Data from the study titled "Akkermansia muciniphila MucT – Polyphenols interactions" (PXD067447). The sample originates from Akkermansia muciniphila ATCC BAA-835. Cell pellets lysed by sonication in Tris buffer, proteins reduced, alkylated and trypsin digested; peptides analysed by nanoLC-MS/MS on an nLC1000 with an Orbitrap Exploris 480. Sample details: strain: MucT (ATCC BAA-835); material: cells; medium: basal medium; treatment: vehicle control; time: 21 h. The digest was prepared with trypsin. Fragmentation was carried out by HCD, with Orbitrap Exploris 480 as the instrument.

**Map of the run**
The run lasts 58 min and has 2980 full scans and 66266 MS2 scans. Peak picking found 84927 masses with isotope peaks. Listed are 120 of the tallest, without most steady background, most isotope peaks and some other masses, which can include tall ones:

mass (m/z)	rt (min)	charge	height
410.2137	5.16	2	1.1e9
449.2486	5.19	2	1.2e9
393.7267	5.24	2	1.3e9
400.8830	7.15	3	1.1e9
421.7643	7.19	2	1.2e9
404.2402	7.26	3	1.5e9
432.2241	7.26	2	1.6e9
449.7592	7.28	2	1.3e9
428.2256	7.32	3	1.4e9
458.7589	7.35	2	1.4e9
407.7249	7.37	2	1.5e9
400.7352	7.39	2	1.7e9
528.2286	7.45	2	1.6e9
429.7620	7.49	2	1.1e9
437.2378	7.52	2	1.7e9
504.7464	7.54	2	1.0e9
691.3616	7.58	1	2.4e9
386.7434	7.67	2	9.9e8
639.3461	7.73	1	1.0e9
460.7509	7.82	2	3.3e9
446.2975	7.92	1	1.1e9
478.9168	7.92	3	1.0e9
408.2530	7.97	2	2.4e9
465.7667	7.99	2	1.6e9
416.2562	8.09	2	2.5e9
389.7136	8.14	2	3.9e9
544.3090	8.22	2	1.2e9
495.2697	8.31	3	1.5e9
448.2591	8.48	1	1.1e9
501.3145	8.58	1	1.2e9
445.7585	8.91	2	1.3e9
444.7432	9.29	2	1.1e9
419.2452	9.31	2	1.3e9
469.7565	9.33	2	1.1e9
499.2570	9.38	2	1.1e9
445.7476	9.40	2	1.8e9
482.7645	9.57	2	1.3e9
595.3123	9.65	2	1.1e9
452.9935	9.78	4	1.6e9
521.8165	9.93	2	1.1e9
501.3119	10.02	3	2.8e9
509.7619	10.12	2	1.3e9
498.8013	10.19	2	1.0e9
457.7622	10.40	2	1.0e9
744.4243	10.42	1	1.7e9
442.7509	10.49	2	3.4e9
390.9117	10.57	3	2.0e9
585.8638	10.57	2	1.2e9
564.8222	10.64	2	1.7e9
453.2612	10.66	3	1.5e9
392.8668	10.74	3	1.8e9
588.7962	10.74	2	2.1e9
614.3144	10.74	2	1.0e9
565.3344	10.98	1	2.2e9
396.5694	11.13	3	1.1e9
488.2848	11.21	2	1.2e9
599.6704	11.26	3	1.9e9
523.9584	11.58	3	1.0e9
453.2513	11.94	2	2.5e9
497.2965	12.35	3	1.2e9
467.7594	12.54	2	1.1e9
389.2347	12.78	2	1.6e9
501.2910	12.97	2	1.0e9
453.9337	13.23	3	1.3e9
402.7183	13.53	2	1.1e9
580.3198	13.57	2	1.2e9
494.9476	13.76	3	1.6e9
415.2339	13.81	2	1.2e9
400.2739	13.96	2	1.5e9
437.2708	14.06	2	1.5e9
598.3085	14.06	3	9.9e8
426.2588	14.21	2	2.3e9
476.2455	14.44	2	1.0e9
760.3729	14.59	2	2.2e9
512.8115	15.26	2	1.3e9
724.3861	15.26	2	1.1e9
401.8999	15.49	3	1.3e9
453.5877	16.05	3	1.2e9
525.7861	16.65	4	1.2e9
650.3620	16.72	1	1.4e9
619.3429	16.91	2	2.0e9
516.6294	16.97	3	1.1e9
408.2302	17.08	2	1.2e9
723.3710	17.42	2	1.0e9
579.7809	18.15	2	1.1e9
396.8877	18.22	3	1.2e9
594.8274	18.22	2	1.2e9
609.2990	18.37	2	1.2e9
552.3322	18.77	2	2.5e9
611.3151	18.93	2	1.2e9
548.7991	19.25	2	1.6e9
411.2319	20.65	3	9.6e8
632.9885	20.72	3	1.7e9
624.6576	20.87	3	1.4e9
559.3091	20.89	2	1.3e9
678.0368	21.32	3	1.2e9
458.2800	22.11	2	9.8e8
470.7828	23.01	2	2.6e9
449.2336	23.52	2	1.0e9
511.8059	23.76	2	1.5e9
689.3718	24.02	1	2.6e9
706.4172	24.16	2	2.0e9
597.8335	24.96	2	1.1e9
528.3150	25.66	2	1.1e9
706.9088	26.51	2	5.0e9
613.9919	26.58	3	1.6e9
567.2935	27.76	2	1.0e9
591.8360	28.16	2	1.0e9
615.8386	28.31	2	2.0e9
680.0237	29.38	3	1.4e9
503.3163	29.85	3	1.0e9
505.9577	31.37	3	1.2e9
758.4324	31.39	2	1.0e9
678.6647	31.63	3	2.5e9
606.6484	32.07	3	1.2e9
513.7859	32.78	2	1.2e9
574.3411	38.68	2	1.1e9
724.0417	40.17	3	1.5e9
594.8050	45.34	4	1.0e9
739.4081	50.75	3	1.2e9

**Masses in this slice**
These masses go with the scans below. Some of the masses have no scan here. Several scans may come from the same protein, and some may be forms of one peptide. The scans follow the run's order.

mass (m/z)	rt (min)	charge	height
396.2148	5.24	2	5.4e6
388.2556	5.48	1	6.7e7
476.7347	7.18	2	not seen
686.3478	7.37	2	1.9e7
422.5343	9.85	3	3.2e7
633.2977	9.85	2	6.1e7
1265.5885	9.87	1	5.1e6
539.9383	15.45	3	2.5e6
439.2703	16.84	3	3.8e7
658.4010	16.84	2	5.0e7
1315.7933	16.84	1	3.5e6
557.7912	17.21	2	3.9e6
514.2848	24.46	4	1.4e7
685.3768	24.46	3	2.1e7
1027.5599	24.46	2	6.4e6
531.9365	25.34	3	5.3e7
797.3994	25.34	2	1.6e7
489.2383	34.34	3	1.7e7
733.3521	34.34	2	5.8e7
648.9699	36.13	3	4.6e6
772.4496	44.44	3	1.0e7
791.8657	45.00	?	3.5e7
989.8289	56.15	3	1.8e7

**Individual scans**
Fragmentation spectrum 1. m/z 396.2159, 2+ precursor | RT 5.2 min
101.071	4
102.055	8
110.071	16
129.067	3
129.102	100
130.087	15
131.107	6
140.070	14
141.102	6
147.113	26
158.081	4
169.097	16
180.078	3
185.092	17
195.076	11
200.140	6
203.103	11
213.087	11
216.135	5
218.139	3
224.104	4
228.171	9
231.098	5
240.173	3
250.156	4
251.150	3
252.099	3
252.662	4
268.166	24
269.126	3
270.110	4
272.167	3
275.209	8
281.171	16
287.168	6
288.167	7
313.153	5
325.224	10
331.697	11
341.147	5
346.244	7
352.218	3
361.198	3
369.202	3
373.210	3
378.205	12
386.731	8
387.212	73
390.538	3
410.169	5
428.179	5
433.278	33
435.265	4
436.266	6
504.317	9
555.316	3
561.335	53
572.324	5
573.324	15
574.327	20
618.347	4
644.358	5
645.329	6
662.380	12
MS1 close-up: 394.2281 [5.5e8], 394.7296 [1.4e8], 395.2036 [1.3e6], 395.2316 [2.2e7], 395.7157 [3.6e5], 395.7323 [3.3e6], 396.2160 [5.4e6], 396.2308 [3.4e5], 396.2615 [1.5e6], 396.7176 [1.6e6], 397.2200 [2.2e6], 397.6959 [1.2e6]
Peaks accounted for:
- 147.11: y1 +K
- 275.21: y2 +K
- 346.24: y3 +A
- 433.28: y4 +S
- 504.32: y5 +A
- 252.66: y5++
- 561.34: y6 +G
- 281.17: y6++
- 662.38: y7 +T
- 331.70: y7++
- 231.10: b2 +ET
- 645.33: b7
- 129.10: y1-H2O
- 130.09: y1-NH3
- 272.17: y6-H2O++
- 213.09: b2-H2O
- 270.11: b3-H2O
- 341.15: b4-H2O
- 428.18: b5-H2O
- 102.06: a1
- 203.10: a2
- 387.21: prec-H2O++
- 101.07: int. GA-CO
- 129.07: int. GA
- 200.14: int. AK
Assignment: ETGASAKK
Confidence in the match: very strong

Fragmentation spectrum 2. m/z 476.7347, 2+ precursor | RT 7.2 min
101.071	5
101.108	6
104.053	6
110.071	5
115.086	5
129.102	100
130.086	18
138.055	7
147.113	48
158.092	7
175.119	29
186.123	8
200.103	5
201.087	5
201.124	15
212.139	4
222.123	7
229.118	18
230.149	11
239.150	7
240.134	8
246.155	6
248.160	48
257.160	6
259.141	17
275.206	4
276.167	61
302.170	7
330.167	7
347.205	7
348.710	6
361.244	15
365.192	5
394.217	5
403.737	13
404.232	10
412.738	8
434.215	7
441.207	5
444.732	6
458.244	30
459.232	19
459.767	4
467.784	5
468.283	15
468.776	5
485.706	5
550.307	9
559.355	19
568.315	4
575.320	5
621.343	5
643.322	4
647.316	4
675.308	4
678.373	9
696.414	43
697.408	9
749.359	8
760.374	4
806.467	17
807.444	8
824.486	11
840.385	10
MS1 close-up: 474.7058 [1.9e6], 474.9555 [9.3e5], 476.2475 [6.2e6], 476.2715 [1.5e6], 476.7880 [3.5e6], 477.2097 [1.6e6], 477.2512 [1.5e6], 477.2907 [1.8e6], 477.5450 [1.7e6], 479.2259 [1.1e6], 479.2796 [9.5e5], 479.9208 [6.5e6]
Peaks accounted for:
- 147.11: y1 +K
- 675.31: b6
- 129.10: y1-H2O
- 130.09: y1-NH3
- 101.11: a1
- 647.32: a6
- 444.73: prec-CH4SO++
- 101.07: imm(Q)
- 104.05: imm(M)
Assignment: KDM[Oxidation]GQVMK
Confidence in the match: moderate
Other contenders: KDMGQVM[Oxidation]K [very weak]

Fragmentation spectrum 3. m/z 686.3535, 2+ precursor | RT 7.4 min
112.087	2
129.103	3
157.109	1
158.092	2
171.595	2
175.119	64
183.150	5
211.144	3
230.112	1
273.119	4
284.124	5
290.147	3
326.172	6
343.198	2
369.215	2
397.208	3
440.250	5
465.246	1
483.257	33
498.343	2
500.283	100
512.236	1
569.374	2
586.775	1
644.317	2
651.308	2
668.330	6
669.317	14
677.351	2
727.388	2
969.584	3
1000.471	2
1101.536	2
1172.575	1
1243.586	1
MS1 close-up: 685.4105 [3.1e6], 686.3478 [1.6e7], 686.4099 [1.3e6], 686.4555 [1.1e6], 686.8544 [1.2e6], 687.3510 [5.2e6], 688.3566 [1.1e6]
Peaks accounted for:
- 175.12: y1 +R
- 727.39: y7
- 1000.47: y10 +GTD
- 1101.54: y11 +T
- 1172.58: y12 +A
- 586.78: y12++
- 1243.59: y13 +A
- 157.11: y1-H2O
- 158.09: y1-NH3
- 677.35: prec-H2O++
- 230.11: int. ATG
- 112.09: imm(R-NH3)
Assignment: KAATGTDGLHSASR
Confidence in the match: strong

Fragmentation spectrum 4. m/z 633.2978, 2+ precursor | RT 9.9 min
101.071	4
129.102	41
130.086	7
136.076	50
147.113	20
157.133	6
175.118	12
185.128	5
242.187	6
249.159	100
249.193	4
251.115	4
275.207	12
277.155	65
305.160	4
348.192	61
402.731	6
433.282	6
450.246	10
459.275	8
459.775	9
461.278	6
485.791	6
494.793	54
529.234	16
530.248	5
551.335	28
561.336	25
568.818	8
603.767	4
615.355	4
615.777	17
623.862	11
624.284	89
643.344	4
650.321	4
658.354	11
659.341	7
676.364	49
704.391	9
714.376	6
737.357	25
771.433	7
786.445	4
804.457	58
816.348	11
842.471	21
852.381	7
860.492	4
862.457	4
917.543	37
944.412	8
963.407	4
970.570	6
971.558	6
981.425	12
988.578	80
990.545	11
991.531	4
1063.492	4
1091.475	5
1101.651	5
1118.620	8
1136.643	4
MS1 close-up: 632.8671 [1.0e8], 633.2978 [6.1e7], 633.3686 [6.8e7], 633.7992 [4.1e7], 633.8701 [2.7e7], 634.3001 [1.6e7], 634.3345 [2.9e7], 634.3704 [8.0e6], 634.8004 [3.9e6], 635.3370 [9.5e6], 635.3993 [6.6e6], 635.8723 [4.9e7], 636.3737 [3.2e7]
Peaks accounted for:
- 175.12: y1 +R
- 450.25: y3 +QF
- 650.32: y5 +AE
- 737.36: y6 +S
- 852.38: y7 +D
- 981.43: y8 +E
- 529.23: b4
- 816.35: b7 +SAE
- 944.41: b8 +Q
- 1091.48: b9 +F
- 305.16: y2-NH3
- 963.41: y8-H2O
- 101.07: a1
- 624.28: prec-H2O++
Assignment: QREDSAEQFR
Confidence in the match: very strong
Likely interfering peptide: YLALKDGTQKK, charge 2, m/z 632.87; its peaks: y1 147.11, y2 275.21, b2 277.16, b3 348.19, b4 461.28, y5 561.34, y6 676.36, y7 804.46, y8 917.54, y9 988.58, b10 1118.62

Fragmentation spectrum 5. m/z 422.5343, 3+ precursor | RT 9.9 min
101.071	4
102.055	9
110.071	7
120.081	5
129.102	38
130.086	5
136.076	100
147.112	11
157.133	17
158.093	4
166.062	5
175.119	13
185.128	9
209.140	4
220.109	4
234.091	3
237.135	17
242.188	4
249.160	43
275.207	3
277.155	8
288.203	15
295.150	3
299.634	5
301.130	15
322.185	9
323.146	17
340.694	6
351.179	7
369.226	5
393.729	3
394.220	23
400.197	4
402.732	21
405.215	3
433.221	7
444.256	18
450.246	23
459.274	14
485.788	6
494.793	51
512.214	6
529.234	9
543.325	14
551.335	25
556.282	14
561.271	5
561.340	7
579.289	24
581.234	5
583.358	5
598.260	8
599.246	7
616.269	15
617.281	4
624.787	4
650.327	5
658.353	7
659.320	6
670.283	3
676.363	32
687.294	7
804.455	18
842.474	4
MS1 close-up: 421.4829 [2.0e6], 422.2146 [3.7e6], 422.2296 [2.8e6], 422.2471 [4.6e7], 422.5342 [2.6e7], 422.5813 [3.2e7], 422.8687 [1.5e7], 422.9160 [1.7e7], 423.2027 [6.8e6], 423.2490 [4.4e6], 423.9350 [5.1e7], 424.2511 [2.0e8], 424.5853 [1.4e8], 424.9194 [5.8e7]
The same neutral mass as scan 4, in a different charge state and at about the same time. Recurring here: that scan's b4, y1, y3 and y5.
Peaks accounted for:
- 175.12: y1 +R
- 322.19: y2 +F
- 450.25: y3 +Q
- 579.29: y4 +E
- 650.33: y5 +A
- 529.23: b4
- 616.27: b5 +S
- 158.09: y1-NH3
- 433.22: y3-NH3
- 561.27: y4-H2O
- 512.21: b4-NH3
- 598.26: b5-H2O
- 599.25: b5-NH3
- 299.63: b5-H2O++
- 670.28: b6-NH3
- 101.07: a1
- 102.06: imm(E)
- 120.08: imm(F)
Assignment: QREDSAEQFR
Confidence in the match: very strong

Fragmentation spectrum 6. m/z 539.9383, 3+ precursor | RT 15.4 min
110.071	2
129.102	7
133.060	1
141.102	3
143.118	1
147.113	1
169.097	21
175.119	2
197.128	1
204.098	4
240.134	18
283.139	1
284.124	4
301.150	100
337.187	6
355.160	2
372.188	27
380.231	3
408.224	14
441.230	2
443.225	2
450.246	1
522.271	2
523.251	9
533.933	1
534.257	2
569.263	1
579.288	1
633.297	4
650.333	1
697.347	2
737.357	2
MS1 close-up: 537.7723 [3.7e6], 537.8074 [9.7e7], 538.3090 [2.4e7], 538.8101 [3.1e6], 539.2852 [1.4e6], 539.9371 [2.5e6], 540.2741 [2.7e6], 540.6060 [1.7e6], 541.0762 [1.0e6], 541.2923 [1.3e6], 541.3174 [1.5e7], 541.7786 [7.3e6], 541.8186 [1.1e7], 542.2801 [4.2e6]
Against scan 5, the neutral mass is about 352.21 Da heavier. The peaks in common include scan 5's y1, y3 and y4.
Peaks accounted for:
- 175.12: y1 +R
- 450.25: y3 +QF
- 579.29: y4 +E
- 737.36: y6 +SA
- 569.26: y9++ +RED
- 633.30: y10++ +Q
- 697.35: y11++ +K
- 441.23: b7++
- 197.13: a2
- 533.93: prec-H2O+++
- 534.26: prec-NH3+++
Assignment: [Gln->pyro-Glu]-QIKQREDSAEQFR
Confidence in the match: strong

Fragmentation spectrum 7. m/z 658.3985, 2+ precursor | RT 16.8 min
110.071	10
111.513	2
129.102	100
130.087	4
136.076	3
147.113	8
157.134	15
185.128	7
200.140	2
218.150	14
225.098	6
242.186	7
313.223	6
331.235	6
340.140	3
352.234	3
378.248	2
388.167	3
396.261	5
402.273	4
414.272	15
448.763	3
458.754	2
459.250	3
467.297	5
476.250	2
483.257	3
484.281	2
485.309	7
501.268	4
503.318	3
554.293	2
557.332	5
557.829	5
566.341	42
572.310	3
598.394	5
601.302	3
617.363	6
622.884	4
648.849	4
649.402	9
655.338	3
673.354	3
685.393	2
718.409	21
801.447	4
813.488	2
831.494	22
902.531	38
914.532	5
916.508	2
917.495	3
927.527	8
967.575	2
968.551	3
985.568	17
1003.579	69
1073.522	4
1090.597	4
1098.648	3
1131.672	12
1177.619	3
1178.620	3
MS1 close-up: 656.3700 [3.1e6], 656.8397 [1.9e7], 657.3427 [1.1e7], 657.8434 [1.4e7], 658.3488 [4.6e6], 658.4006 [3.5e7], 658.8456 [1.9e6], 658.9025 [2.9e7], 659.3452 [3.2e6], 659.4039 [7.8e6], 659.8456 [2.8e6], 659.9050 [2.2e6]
Peaks accounted for:
- 147.11: y1 +K
- 218.15: y2 +A
- 331.24: y3 +I
- 402.27: y4 +A
- 503.32: y5 +T
- 617.36: y6 +N
- 718.41: y7 +T
- 831.49: y8 +L
- 902.53: y9 +A
- 1003.58: y10 +T
- 1131.67: y11 +K
- 566.34: y11++
- 622.88: y12++ +L
- 185.13: b2 +AL
- 313.22: b3 +K
- 414.27: b4 +T
- 485.31: b5 +A
- 598.39: b6 +L
- 813.49: b8 +TN
- 914.53: b9 +T
- 985.57: b10 +A
- 1098.65: b11 +I
- 129.10: y1-H2O
- 130.09: y1-NH3
- 200.14: y2-H2O
- 557.33: y11-H2O++
- 557.83: y11-NH3++
- 396.26: b4-H2O
- 467.30: b5-H2O
- 448.76: b9-H2O++
- 484.28: b10-H2O++
- 157.13: a2
- 649.40: prec-H2O++
- 242.19: int. LK
Assignment: ALKTALTNTAIAK
Confidence in the match: strong

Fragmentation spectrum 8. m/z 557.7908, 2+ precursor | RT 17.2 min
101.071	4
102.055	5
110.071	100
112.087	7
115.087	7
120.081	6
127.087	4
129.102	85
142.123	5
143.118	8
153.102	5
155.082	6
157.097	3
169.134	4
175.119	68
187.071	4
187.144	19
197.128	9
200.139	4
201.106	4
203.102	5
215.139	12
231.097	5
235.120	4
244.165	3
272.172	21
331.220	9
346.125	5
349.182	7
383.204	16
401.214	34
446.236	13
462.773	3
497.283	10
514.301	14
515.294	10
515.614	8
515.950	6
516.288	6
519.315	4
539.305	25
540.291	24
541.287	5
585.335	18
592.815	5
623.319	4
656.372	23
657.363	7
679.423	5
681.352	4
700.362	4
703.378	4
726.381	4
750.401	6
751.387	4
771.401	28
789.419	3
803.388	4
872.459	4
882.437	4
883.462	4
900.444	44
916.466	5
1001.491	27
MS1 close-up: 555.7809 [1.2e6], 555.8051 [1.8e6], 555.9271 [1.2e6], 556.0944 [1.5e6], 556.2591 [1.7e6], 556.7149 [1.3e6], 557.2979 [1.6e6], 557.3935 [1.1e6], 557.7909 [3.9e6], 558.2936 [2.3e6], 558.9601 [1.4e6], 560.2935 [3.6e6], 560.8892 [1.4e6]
Peaks accounted for:
- 175.12: y1 +R
- 272.17: y2 +P
- 401.21: y3 +E
- 514.30: y4 +L
- 585.34: y5 +A
- 656.37: y6 +A
- 771.40: y7 +D
- 900.44: y8 +E
- 1001.49: y9 +T
- 215.14: b2 +IT
- 383.20: y3-H2O
- 882.44: y8-H2O
- 197.13: b2-H2O
- 187.14: a2
- 187.07: int. DA
- 203.10: int. TE-CO
- 231.10: int. TE
- 346.13: int. TED
- 102.06: imm(E)
- 112.09: imm(R-NH3)
Assignment: ITEDAALEPR
Confidence in the match: very strong

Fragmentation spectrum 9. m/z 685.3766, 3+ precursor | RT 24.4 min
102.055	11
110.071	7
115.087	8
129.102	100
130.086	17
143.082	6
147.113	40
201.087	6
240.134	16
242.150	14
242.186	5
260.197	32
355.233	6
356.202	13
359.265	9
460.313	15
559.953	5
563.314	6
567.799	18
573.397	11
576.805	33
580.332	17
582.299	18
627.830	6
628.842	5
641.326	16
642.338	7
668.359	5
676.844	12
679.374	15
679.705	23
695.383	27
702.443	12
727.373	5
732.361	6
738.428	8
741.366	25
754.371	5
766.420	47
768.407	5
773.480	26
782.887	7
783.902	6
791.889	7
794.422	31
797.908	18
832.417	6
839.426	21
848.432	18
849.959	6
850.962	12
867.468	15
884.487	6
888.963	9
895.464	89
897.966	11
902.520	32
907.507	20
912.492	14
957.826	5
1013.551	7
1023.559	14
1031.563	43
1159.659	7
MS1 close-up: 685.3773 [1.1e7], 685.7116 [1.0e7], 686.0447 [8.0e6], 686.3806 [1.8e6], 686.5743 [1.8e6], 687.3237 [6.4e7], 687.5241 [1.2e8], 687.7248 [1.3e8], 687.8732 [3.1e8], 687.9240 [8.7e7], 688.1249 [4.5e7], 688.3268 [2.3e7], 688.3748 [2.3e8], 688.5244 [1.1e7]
Peaks accounted for:
- 147.11: y1 +K
- 260.20: y2 +L
- 359.27: y3 +V
- 460.31: y4 +T
- 573.40: y5 +I
- 702.44: y6 +E
- 773.48: y7 +A
- 902.52: y8 +E
- 1031.56: y9 +E
- 1159.66: y10 +K
- 580.33: y10++
- 849.96: y15++
- 143.08: b2 +AA
- 356.20: b4 +GR
- 582.30: b6 +PE
- 695.38: b7 +L
- 766.42: b8 +A
- 895.46: b9 +E
- 1023.56: b10 +K
- 576.81: b11++ +E
- 641.33: b12++ +E
- 676.84: b13++ +A
- 741.37: b14++ +E
- 797.91: b15++ +I
- 848.43: b16++ +T
- 897.97: b17++ +V
- 129.10: y1-H2O
- 130.09: y1-NH3
- 242.19: y2-H2O
- 1013.55: y9-H2O
- 567.80: b11-H2O++
- 732.36: b14-H2O++
- 839.43: b16-H2O++
- 888.96: b17-H2O++
- 115.09: a2
- 738.43: a8
- 867.47: a9
- 679.37: prec-H2O+++
- 679.71: prec-NH3+++
- 201.09: int. AE
- 668.36: int. PELAEK
- 102.06: imm(E)
Assignment: AAGRPELAEKEEAEITVLK
Confidence in the match: very strong

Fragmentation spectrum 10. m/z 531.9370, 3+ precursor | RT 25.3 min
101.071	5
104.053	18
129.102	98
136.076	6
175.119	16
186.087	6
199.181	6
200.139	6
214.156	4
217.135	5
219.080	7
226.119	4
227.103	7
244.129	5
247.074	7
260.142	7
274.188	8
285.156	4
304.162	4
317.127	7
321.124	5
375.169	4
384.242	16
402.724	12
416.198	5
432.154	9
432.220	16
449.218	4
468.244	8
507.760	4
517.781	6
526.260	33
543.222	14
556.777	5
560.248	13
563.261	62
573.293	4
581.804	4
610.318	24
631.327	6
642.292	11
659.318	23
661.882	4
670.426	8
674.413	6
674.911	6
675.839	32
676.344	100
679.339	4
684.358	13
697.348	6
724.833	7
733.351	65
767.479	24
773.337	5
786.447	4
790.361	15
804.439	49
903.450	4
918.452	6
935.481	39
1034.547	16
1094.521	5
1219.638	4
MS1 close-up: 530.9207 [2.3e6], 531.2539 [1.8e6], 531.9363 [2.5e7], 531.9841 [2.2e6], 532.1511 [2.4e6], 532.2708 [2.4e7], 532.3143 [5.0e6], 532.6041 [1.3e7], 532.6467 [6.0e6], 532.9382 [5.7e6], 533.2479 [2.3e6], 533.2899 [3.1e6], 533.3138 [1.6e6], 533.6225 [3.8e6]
Peaks accounted for:
- 175.12: y1 +R
- 304.16: y2 +E
- 432.22: y3 +Q
- 563.26: y4 +M
- 676.34: y5 +L
- 804.44: y6 +K
- 402.72: y6++
- 935.48: y7 +M
- 468.24: y7++
- 1034.55: y8 +V
- 517.78: y8++
- 581.80: y9++ +Q
- 1219.64: y10 +G
- 610.32: y10++
- 675.84: y11++ +M
- 733.35: y12++ +D
- 244.13: b2 +KD
- 375.17: b3 +M
- 560.25: b5 +GQ
- 659.32: b6 +V
- 790.36: b7 +M
- 918.45: b8 +K
- 573.29: y9-NH3++
- 724.83: y12-NH3++
- 226.12: b2-H2O
- 227.10: b2-NH3
- 543.22: b5-NH3
- 642.29: b6-NH3
- 773.34: b7-NH3
- 507.76: b9-NH3++
- 631.33: a6
- 526.26: prec-NH3+++
- 186.09: int. GQ
- 219.08: int. DM-CO
- 247.07: int. DM
- 260.14: int. MK
- 285.16: int. GQV
- 317.13: int. MGQ
- 416.20: int. MGQV
- 432.15: int. DMGQ
- 101.07: imm(Q)
- 104.05: imm(M)
Assignment: KDMGQVMKLMQER
Confidence in the match: very strong

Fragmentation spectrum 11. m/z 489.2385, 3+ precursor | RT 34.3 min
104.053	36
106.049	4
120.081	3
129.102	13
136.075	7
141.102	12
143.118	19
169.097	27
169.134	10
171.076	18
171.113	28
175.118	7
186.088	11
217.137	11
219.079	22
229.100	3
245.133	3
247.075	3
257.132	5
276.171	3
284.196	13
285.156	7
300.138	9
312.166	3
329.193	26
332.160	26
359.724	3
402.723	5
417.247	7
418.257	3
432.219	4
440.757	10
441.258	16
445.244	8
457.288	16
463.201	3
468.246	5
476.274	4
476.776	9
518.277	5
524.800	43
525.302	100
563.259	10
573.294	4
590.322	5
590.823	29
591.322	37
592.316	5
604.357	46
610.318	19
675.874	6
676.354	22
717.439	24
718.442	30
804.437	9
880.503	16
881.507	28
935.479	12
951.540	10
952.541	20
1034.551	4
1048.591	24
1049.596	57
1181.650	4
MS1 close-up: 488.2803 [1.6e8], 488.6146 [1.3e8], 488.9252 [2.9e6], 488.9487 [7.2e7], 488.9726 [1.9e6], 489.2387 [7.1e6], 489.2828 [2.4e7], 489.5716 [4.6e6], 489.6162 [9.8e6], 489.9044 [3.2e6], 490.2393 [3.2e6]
Against scan 10, this peptide measures about 128.10 Da lighter. The peaks in common include that scan's y3, y4, y6, y6++, y7, y7++, y8 and y10++. Moved by the same mass: that scan's b3 to 247.08 (b2 here).
Peaks accounted for:
- 175.12: y1 +R
- 432.22: y3 +QE
- 563.26: y4 +M
- 804.44: y6 +KL
- 402.72: y6++
- 935.48: y7 +M
- 468.25: y7++
- 1034.55: y8 +V
- 610.32: y10++ +GQ
- 247.08: b2 +DM
- 573.29: y9-NH3++
- 219.08: a2
- 104.05: imm(M)
Assignment: DMGQVMKLMQER
Confidence in the match: very strong
Likely interfering peptide: IGIMPAYIFKPGR, charge 3, m/z 488.28; its peaks: b2 171.11, b3 284.20, y3 329.19, y4 457.29, y5 604.36, y6 717.44, y7 880.50, y8 951.54, y9 1048.59

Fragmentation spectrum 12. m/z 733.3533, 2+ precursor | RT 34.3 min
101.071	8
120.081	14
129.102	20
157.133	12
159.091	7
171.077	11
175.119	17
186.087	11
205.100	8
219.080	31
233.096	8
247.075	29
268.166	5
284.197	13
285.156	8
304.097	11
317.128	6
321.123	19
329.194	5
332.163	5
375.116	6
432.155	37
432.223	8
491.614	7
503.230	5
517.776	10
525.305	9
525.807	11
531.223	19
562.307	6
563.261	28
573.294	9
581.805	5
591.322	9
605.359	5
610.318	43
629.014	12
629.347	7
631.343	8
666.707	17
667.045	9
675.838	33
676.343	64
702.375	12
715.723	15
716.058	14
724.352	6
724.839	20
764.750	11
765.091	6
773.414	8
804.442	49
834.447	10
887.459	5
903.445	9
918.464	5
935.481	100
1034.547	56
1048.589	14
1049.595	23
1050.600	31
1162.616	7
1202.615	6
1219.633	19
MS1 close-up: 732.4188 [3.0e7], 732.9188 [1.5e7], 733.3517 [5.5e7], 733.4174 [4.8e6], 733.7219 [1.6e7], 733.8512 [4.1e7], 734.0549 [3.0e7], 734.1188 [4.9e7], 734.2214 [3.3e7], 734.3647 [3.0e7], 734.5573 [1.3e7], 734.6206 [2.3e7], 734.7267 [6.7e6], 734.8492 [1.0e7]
Same neutral mass as scan 11, at another charge and at about the same time. Shared peaks include that scan's b2, y1, y3, y4, y6, y7, y8 and y10++.
Peaks accounted for:
- 175.12: y1 +R
- 432.22: y3 +QE
- 563.26: y4 +M
- 676.34: y5 +L
- 804.44: y6 +K
- 935.48: y7 +M
- 1034.55: y8 +V
- 517.78: y8++
- 1162.62: y9 +Q
- 581.81: y9++
- 1219.63: y10 +G
- 610.32: y10++
- 675.84: y11++ +M
- 247.08: b2 +DM
- 304.10: b3 +G
- 432.16: b4 +Q
- 531.22: b5 +V
- 903.45: b8 +MKL
- 573.29: y9-NH3++
- 219.08: a2
- 503.23: a5
- 724.35: prec-H2O++
- 724.84: prec-NH3++
- 186.09: int. GQ
- 285.16: int. GQV
- 317.13: int. MGQ
- 101.07: imm(Q)
Assignment: DMGQVMKLMQER
Confidence in the match: very strong
Likely interfering peptide: SGDDVMKAMQDALKNKEALNAAEANVAK, charge 4, m/z 733.87; its peaks: b4 375.12, y6 631.34, y7 702.38, y8 773.41, y9 887.46

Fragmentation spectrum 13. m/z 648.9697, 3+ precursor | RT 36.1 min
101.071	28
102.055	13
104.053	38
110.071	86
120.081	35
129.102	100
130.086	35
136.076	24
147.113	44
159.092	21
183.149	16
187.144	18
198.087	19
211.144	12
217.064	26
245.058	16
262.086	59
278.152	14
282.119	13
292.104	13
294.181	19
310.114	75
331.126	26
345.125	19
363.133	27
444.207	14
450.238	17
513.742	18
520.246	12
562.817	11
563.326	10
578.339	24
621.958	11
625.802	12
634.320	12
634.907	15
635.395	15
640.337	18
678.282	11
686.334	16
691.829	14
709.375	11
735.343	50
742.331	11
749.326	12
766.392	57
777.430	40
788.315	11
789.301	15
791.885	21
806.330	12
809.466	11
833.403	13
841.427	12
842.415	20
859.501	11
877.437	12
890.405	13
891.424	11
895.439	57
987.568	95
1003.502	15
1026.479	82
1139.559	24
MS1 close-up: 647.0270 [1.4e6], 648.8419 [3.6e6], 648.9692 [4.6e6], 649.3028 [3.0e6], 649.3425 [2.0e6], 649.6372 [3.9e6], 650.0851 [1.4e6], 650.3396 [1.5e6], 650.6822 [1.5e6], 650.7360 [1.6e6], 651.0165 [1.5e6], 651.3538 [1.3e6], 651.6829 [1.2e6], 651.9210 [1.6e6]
Peaks accounted for:
- 147.11: y1 +K
- 278.15: y2 +M
- 450.24: y4 +TA
- 578.34: y5 +K
- 709.38: y6 +M
- 766.39: y7 +G
- 895.44: y8 +E
- 1026.48: y9 +M
- 513.74: y9++
- 1139.56: y10 +I
- 634.32: y11++ +Q
- 691.83: y12++ +D
- 735.34: y13++ +S
- 791.89: y14++ +I
- 842.42: y15++ +T
- 262.09: b2 +M[Oxidation]N
- 363.13: b3 +T
- 678.28: b6 +ISD
- 806.33: b7 +Q
- 129.10: y1-H2O
- 130.09: y1-NH3
- 877.44: y8-H2O
- 625.80: y11-NH3++
- 833.40: y15-H2O++
- 198.09: b2-CH4SO
- 245.06: b2-NH3
- 345.13: b3-H2O
- 788.32: b7-H2O
- 789.30: b7-NH3
- 331.13: int. SDQ
- 444.21: int. ISDQ
- 101.07: imm(Q)
- 102.06: imm(E)
- 104.05: imm(M)
Assignment: M[Oxidation]NTISDQIMEGMKTAMK
Confidence in the match: very strong

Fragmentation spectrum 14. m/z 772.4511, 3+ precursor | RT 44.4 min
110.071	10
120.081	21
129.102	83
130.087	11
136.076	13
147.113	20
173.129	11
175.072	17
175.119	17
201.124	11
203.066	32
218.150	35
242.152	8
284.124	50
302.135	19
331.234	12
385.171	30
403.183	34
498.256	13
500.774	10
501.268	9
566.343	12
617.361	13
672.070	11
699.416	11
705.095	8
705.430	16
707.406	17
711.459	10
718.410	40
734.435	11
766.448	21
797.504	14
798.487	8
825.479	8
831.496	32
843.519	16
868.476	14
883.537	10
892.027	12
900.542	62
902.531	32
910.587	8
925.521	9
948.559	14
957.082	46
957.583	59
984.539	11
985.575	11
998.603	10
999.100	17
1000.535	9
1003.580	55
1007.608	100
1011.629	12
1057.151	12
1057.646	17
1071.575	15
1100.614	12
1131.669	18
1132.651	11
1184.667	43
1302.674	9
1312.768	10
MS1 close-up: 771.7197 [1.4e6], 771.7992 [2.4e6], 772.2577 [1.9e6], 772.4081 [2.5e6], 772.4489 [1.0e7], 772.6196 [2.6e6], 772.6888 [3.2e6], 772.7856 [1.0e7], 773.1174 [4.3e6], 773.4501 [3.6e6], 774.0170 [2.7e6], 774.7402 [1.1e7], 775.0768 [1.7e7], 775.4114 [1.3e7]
Compared with scan 7, the neutral mass is about 999.55 Da heavier. Recurring here: scan 7's y3, y6, y7, y8, y9, y10, y11 and y11++. Moved by the same mass: scan 7's b2 to 1184.67 (b11 here), b3 to 1312.77 (b12 here).
Peaks accounted for:
- 147.11: y1 +K
- 218.15: y2 +A
- 331.23: y3 +I
- 617.36: y6 +NTA
- 718.41: y7 +T
- 831.50: y8 +L
- 902.53: y9 +A
- 1003.58: y10 +T
- 1131.67: y11 +K
- 566.34: y11++
- 843.52: y16++
- 900.54: y17++ +N
- 957.08: y18++ +L
- 1007.61: y19++ +T
- 672.07: y19+++
- 1057.15: y20++ +V
- 705.10: y20+++
- 203.07: b2 +DS
- 302.14: b3 +V
- 403.18: b4 +T
- 1000.54: b9
- 500.77: b9++
- 1071.58: b10 +A
- 1184.67: b11 +L
- 1312.77: b12 +K
- 707.41: b13++ +T
- 129.10: y1-H2O
- 130.09: y1-NH3
- 201.12: y2-NH3
- 985.58: y10-H2O
- 892.03: y17-NH3++
- 948.56: y18-NH3++
- 998.60: y19-H2O++
- 999.10: y19-NH3++
- 284.12: b3-H2O
- 385.17: b4-H2O
- 498.26: b5-H2O
- 984.54: b19-NH3++
- 175.07: a2
- 766.45: prec-H2O+++
- 705.43: y20+++ M+1
- 957.58: y18++ M+1
- 1057.65: y20++ M+1
Assignment: DSVTLNTLRALKTALTNTAIAK
Confidence in the match: very strong

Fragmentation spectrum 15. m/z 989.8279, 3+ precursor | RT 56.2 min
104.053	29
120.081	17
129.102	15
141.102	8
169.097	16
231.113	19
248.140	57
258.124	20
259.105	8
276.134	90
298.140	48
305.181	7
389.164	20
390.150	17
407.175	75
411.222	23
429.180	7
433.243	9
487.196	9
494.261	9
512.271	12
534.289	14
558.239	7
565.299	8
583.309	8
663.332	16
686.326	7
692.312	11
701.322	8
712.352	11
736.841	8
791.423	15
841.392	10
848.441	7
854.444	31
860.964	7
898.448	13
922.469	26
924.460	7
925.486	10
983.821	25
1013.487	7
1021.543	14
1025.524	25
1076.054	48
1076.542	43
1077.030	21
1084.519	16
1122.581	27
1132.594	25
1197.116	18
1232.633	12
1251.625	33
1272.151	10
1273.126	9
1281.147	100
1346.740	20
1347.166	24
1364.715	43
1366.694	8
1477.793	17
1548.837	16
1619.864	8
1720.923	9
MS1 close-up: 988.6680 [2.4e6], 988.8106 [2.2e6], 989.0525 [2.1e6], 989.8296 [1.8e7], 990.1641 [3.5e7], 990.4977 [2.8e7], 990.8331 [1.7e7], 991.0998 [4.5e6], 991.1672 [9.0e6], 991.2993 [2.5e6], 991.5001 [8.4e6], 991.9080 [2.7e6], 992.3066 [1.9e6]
Peaks accounted for:
- 305.18: y3 +SAK
- 433.24: y5 +GA
- 534.29: y6 +T
- 663.33: y7 +E
- 791.42: y8 +K
- 922.47: y9 +M
- 1021.54: y10 +V
- 1122.58: y11 +T
- 1251.63: y12 +E
- 1364.72: y13 +L
- 1477.79: y14 +I
- 1548.84: y15 +A
- 1619.86: y16 +A
- 1720.92: y17 +T
- 860.96: y17++
- 925.49: y18++ +E
- 1025.52: y20++ +AE
- 1076.05: y21++ +T
- 1132.59: y22++ +L
- 1197.12: y23++ +E
- 1232.63: y24++ +A
- 1281.15: y25++ +P
- 854.44: y25+++
- 276.13: b2 +QF
- 407.18: b3 +M
- 129.10: y1-H2O
- 1272.15: y25-H2O++
- 258.12: b2-H2O
- 259.11: b2-NH3
- 389.16: b3-H2O
- 390.15: b3-NH3
- 487.20: b4-NH3
- 558.24: b5-NH3
- 248.14: a2
- 983.82: prec-H2O+++
- 141.10: int. PA-CO
- 169.10: int. PA
- 298.14: int. PAE
- 411.22: int. PAEL
- 429.18: int. MPAE
- 512.27: int. PAELT
- 583.31: int. PAELTA
- 104.05: imm(M)
- 120.08: imm(F)
Assignment: QFMPAELTAEETAAILETVMKETGASAK
Confidence in the match: very strong

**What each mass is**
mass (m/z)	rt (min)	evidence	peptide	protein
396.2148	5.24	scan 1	ETGASAKK	GatB/YqeY domain protein (B2ULC3)
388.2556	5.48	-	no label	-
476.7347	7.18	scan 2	KDM[Oxidation]GQVMK (site uncertain)	GatB/YqeY domain protein (B2ULC3)
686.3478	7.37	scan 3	KAATGTDGLHSASR	non-specific serine/threonine protein kinase (B2ULD6)
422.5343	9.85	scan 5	QREDSAEQFR	GatB/YqeY domain protein (B2ULC3)
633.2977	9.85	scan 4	QREDSAEQFR	GatB/YqeY domain protein (B2ULC3)
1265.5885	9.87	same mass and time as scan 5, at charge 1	QREDSAEQFR	GatB/YqeY domain protein (B2ULC3)
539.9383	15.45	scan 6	[Gln->pyro-Glu]-QIKQREDSAEQFR	GatB/YqeY domain protein (B2ULC3)
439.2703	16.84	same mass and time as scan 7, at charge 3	ALKTALTNTAIAK	GatB/YqeY domain protein (B2ULC3)
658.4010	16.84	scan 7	ALKTALTNTAIAK	GatB/YqeY domain protein (B2ULC3)
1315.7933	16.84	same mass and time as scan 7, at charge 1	ALKTALTNTAIAK	GatB/YqeY domain protein (B2ULC3)
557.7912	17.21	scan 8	ITEDAALEPR	non-specific serine/threonine protein kinase (B2ULD6)
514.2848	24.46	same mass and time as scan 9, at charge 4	AAGRPELAEKEEAEITVLK	GatB/YqeY domain protein (B2ULC3)
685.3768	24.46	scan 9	AAGRPELAEKEEAEITVLK	GatB/YqeY domain protein (B2ULC3)
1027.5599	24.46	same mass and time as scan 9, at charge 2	AAGRPELAEKEEAEITVLK	GatB/YqeY domain protein (B2ULC3)
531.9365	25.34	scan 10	KDMGQVMKLMQER	GatB/YqeY domain protein (B2ULC3)
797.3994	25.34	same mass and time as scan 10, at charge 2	KDMGQVMKLMQER	GatB/YqeY domain protein (B2ULC3)
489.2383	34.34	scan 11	DMGQVMKLMQER	GatB/YqeY domain protein (B2ULC3)
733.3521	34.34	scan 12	DMGQVMKLMQER	GatB/YqeY domain protein (B2ULC3)
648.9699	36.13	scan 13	M[Oxidation]NTISDQIMEGMKTAMK	GatB/YqeY domain protein (B2ULC3)
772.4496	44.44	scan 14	DSVTLNTLRALKTALTNTAIAK	GatB/YqeY domain protein (B2ULC3)
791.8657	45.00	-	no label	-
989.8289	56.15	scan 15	QFMPAELTAEETAAILETVMKETGASAK	GatB/YqeY domain protein (B2ULC3)

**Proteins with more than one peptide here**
- Scans 1, 2, 4, 5, 6, 7, 9, 10, 11, 12, 13, 14 and 15: 11 peptides of GatB/YqeY domain protein (Amuc_0067, B2ULC3). These scans cover residues 8-24, 27-48 and 67-139 of its 158 residues.
- Scans 3 and 8: 2 peptides of non-specific serine/threonine protein kinase (Amuc_0080, B2ULD6). These scans cover residues 387-400 and 482-491 of its 928 residues.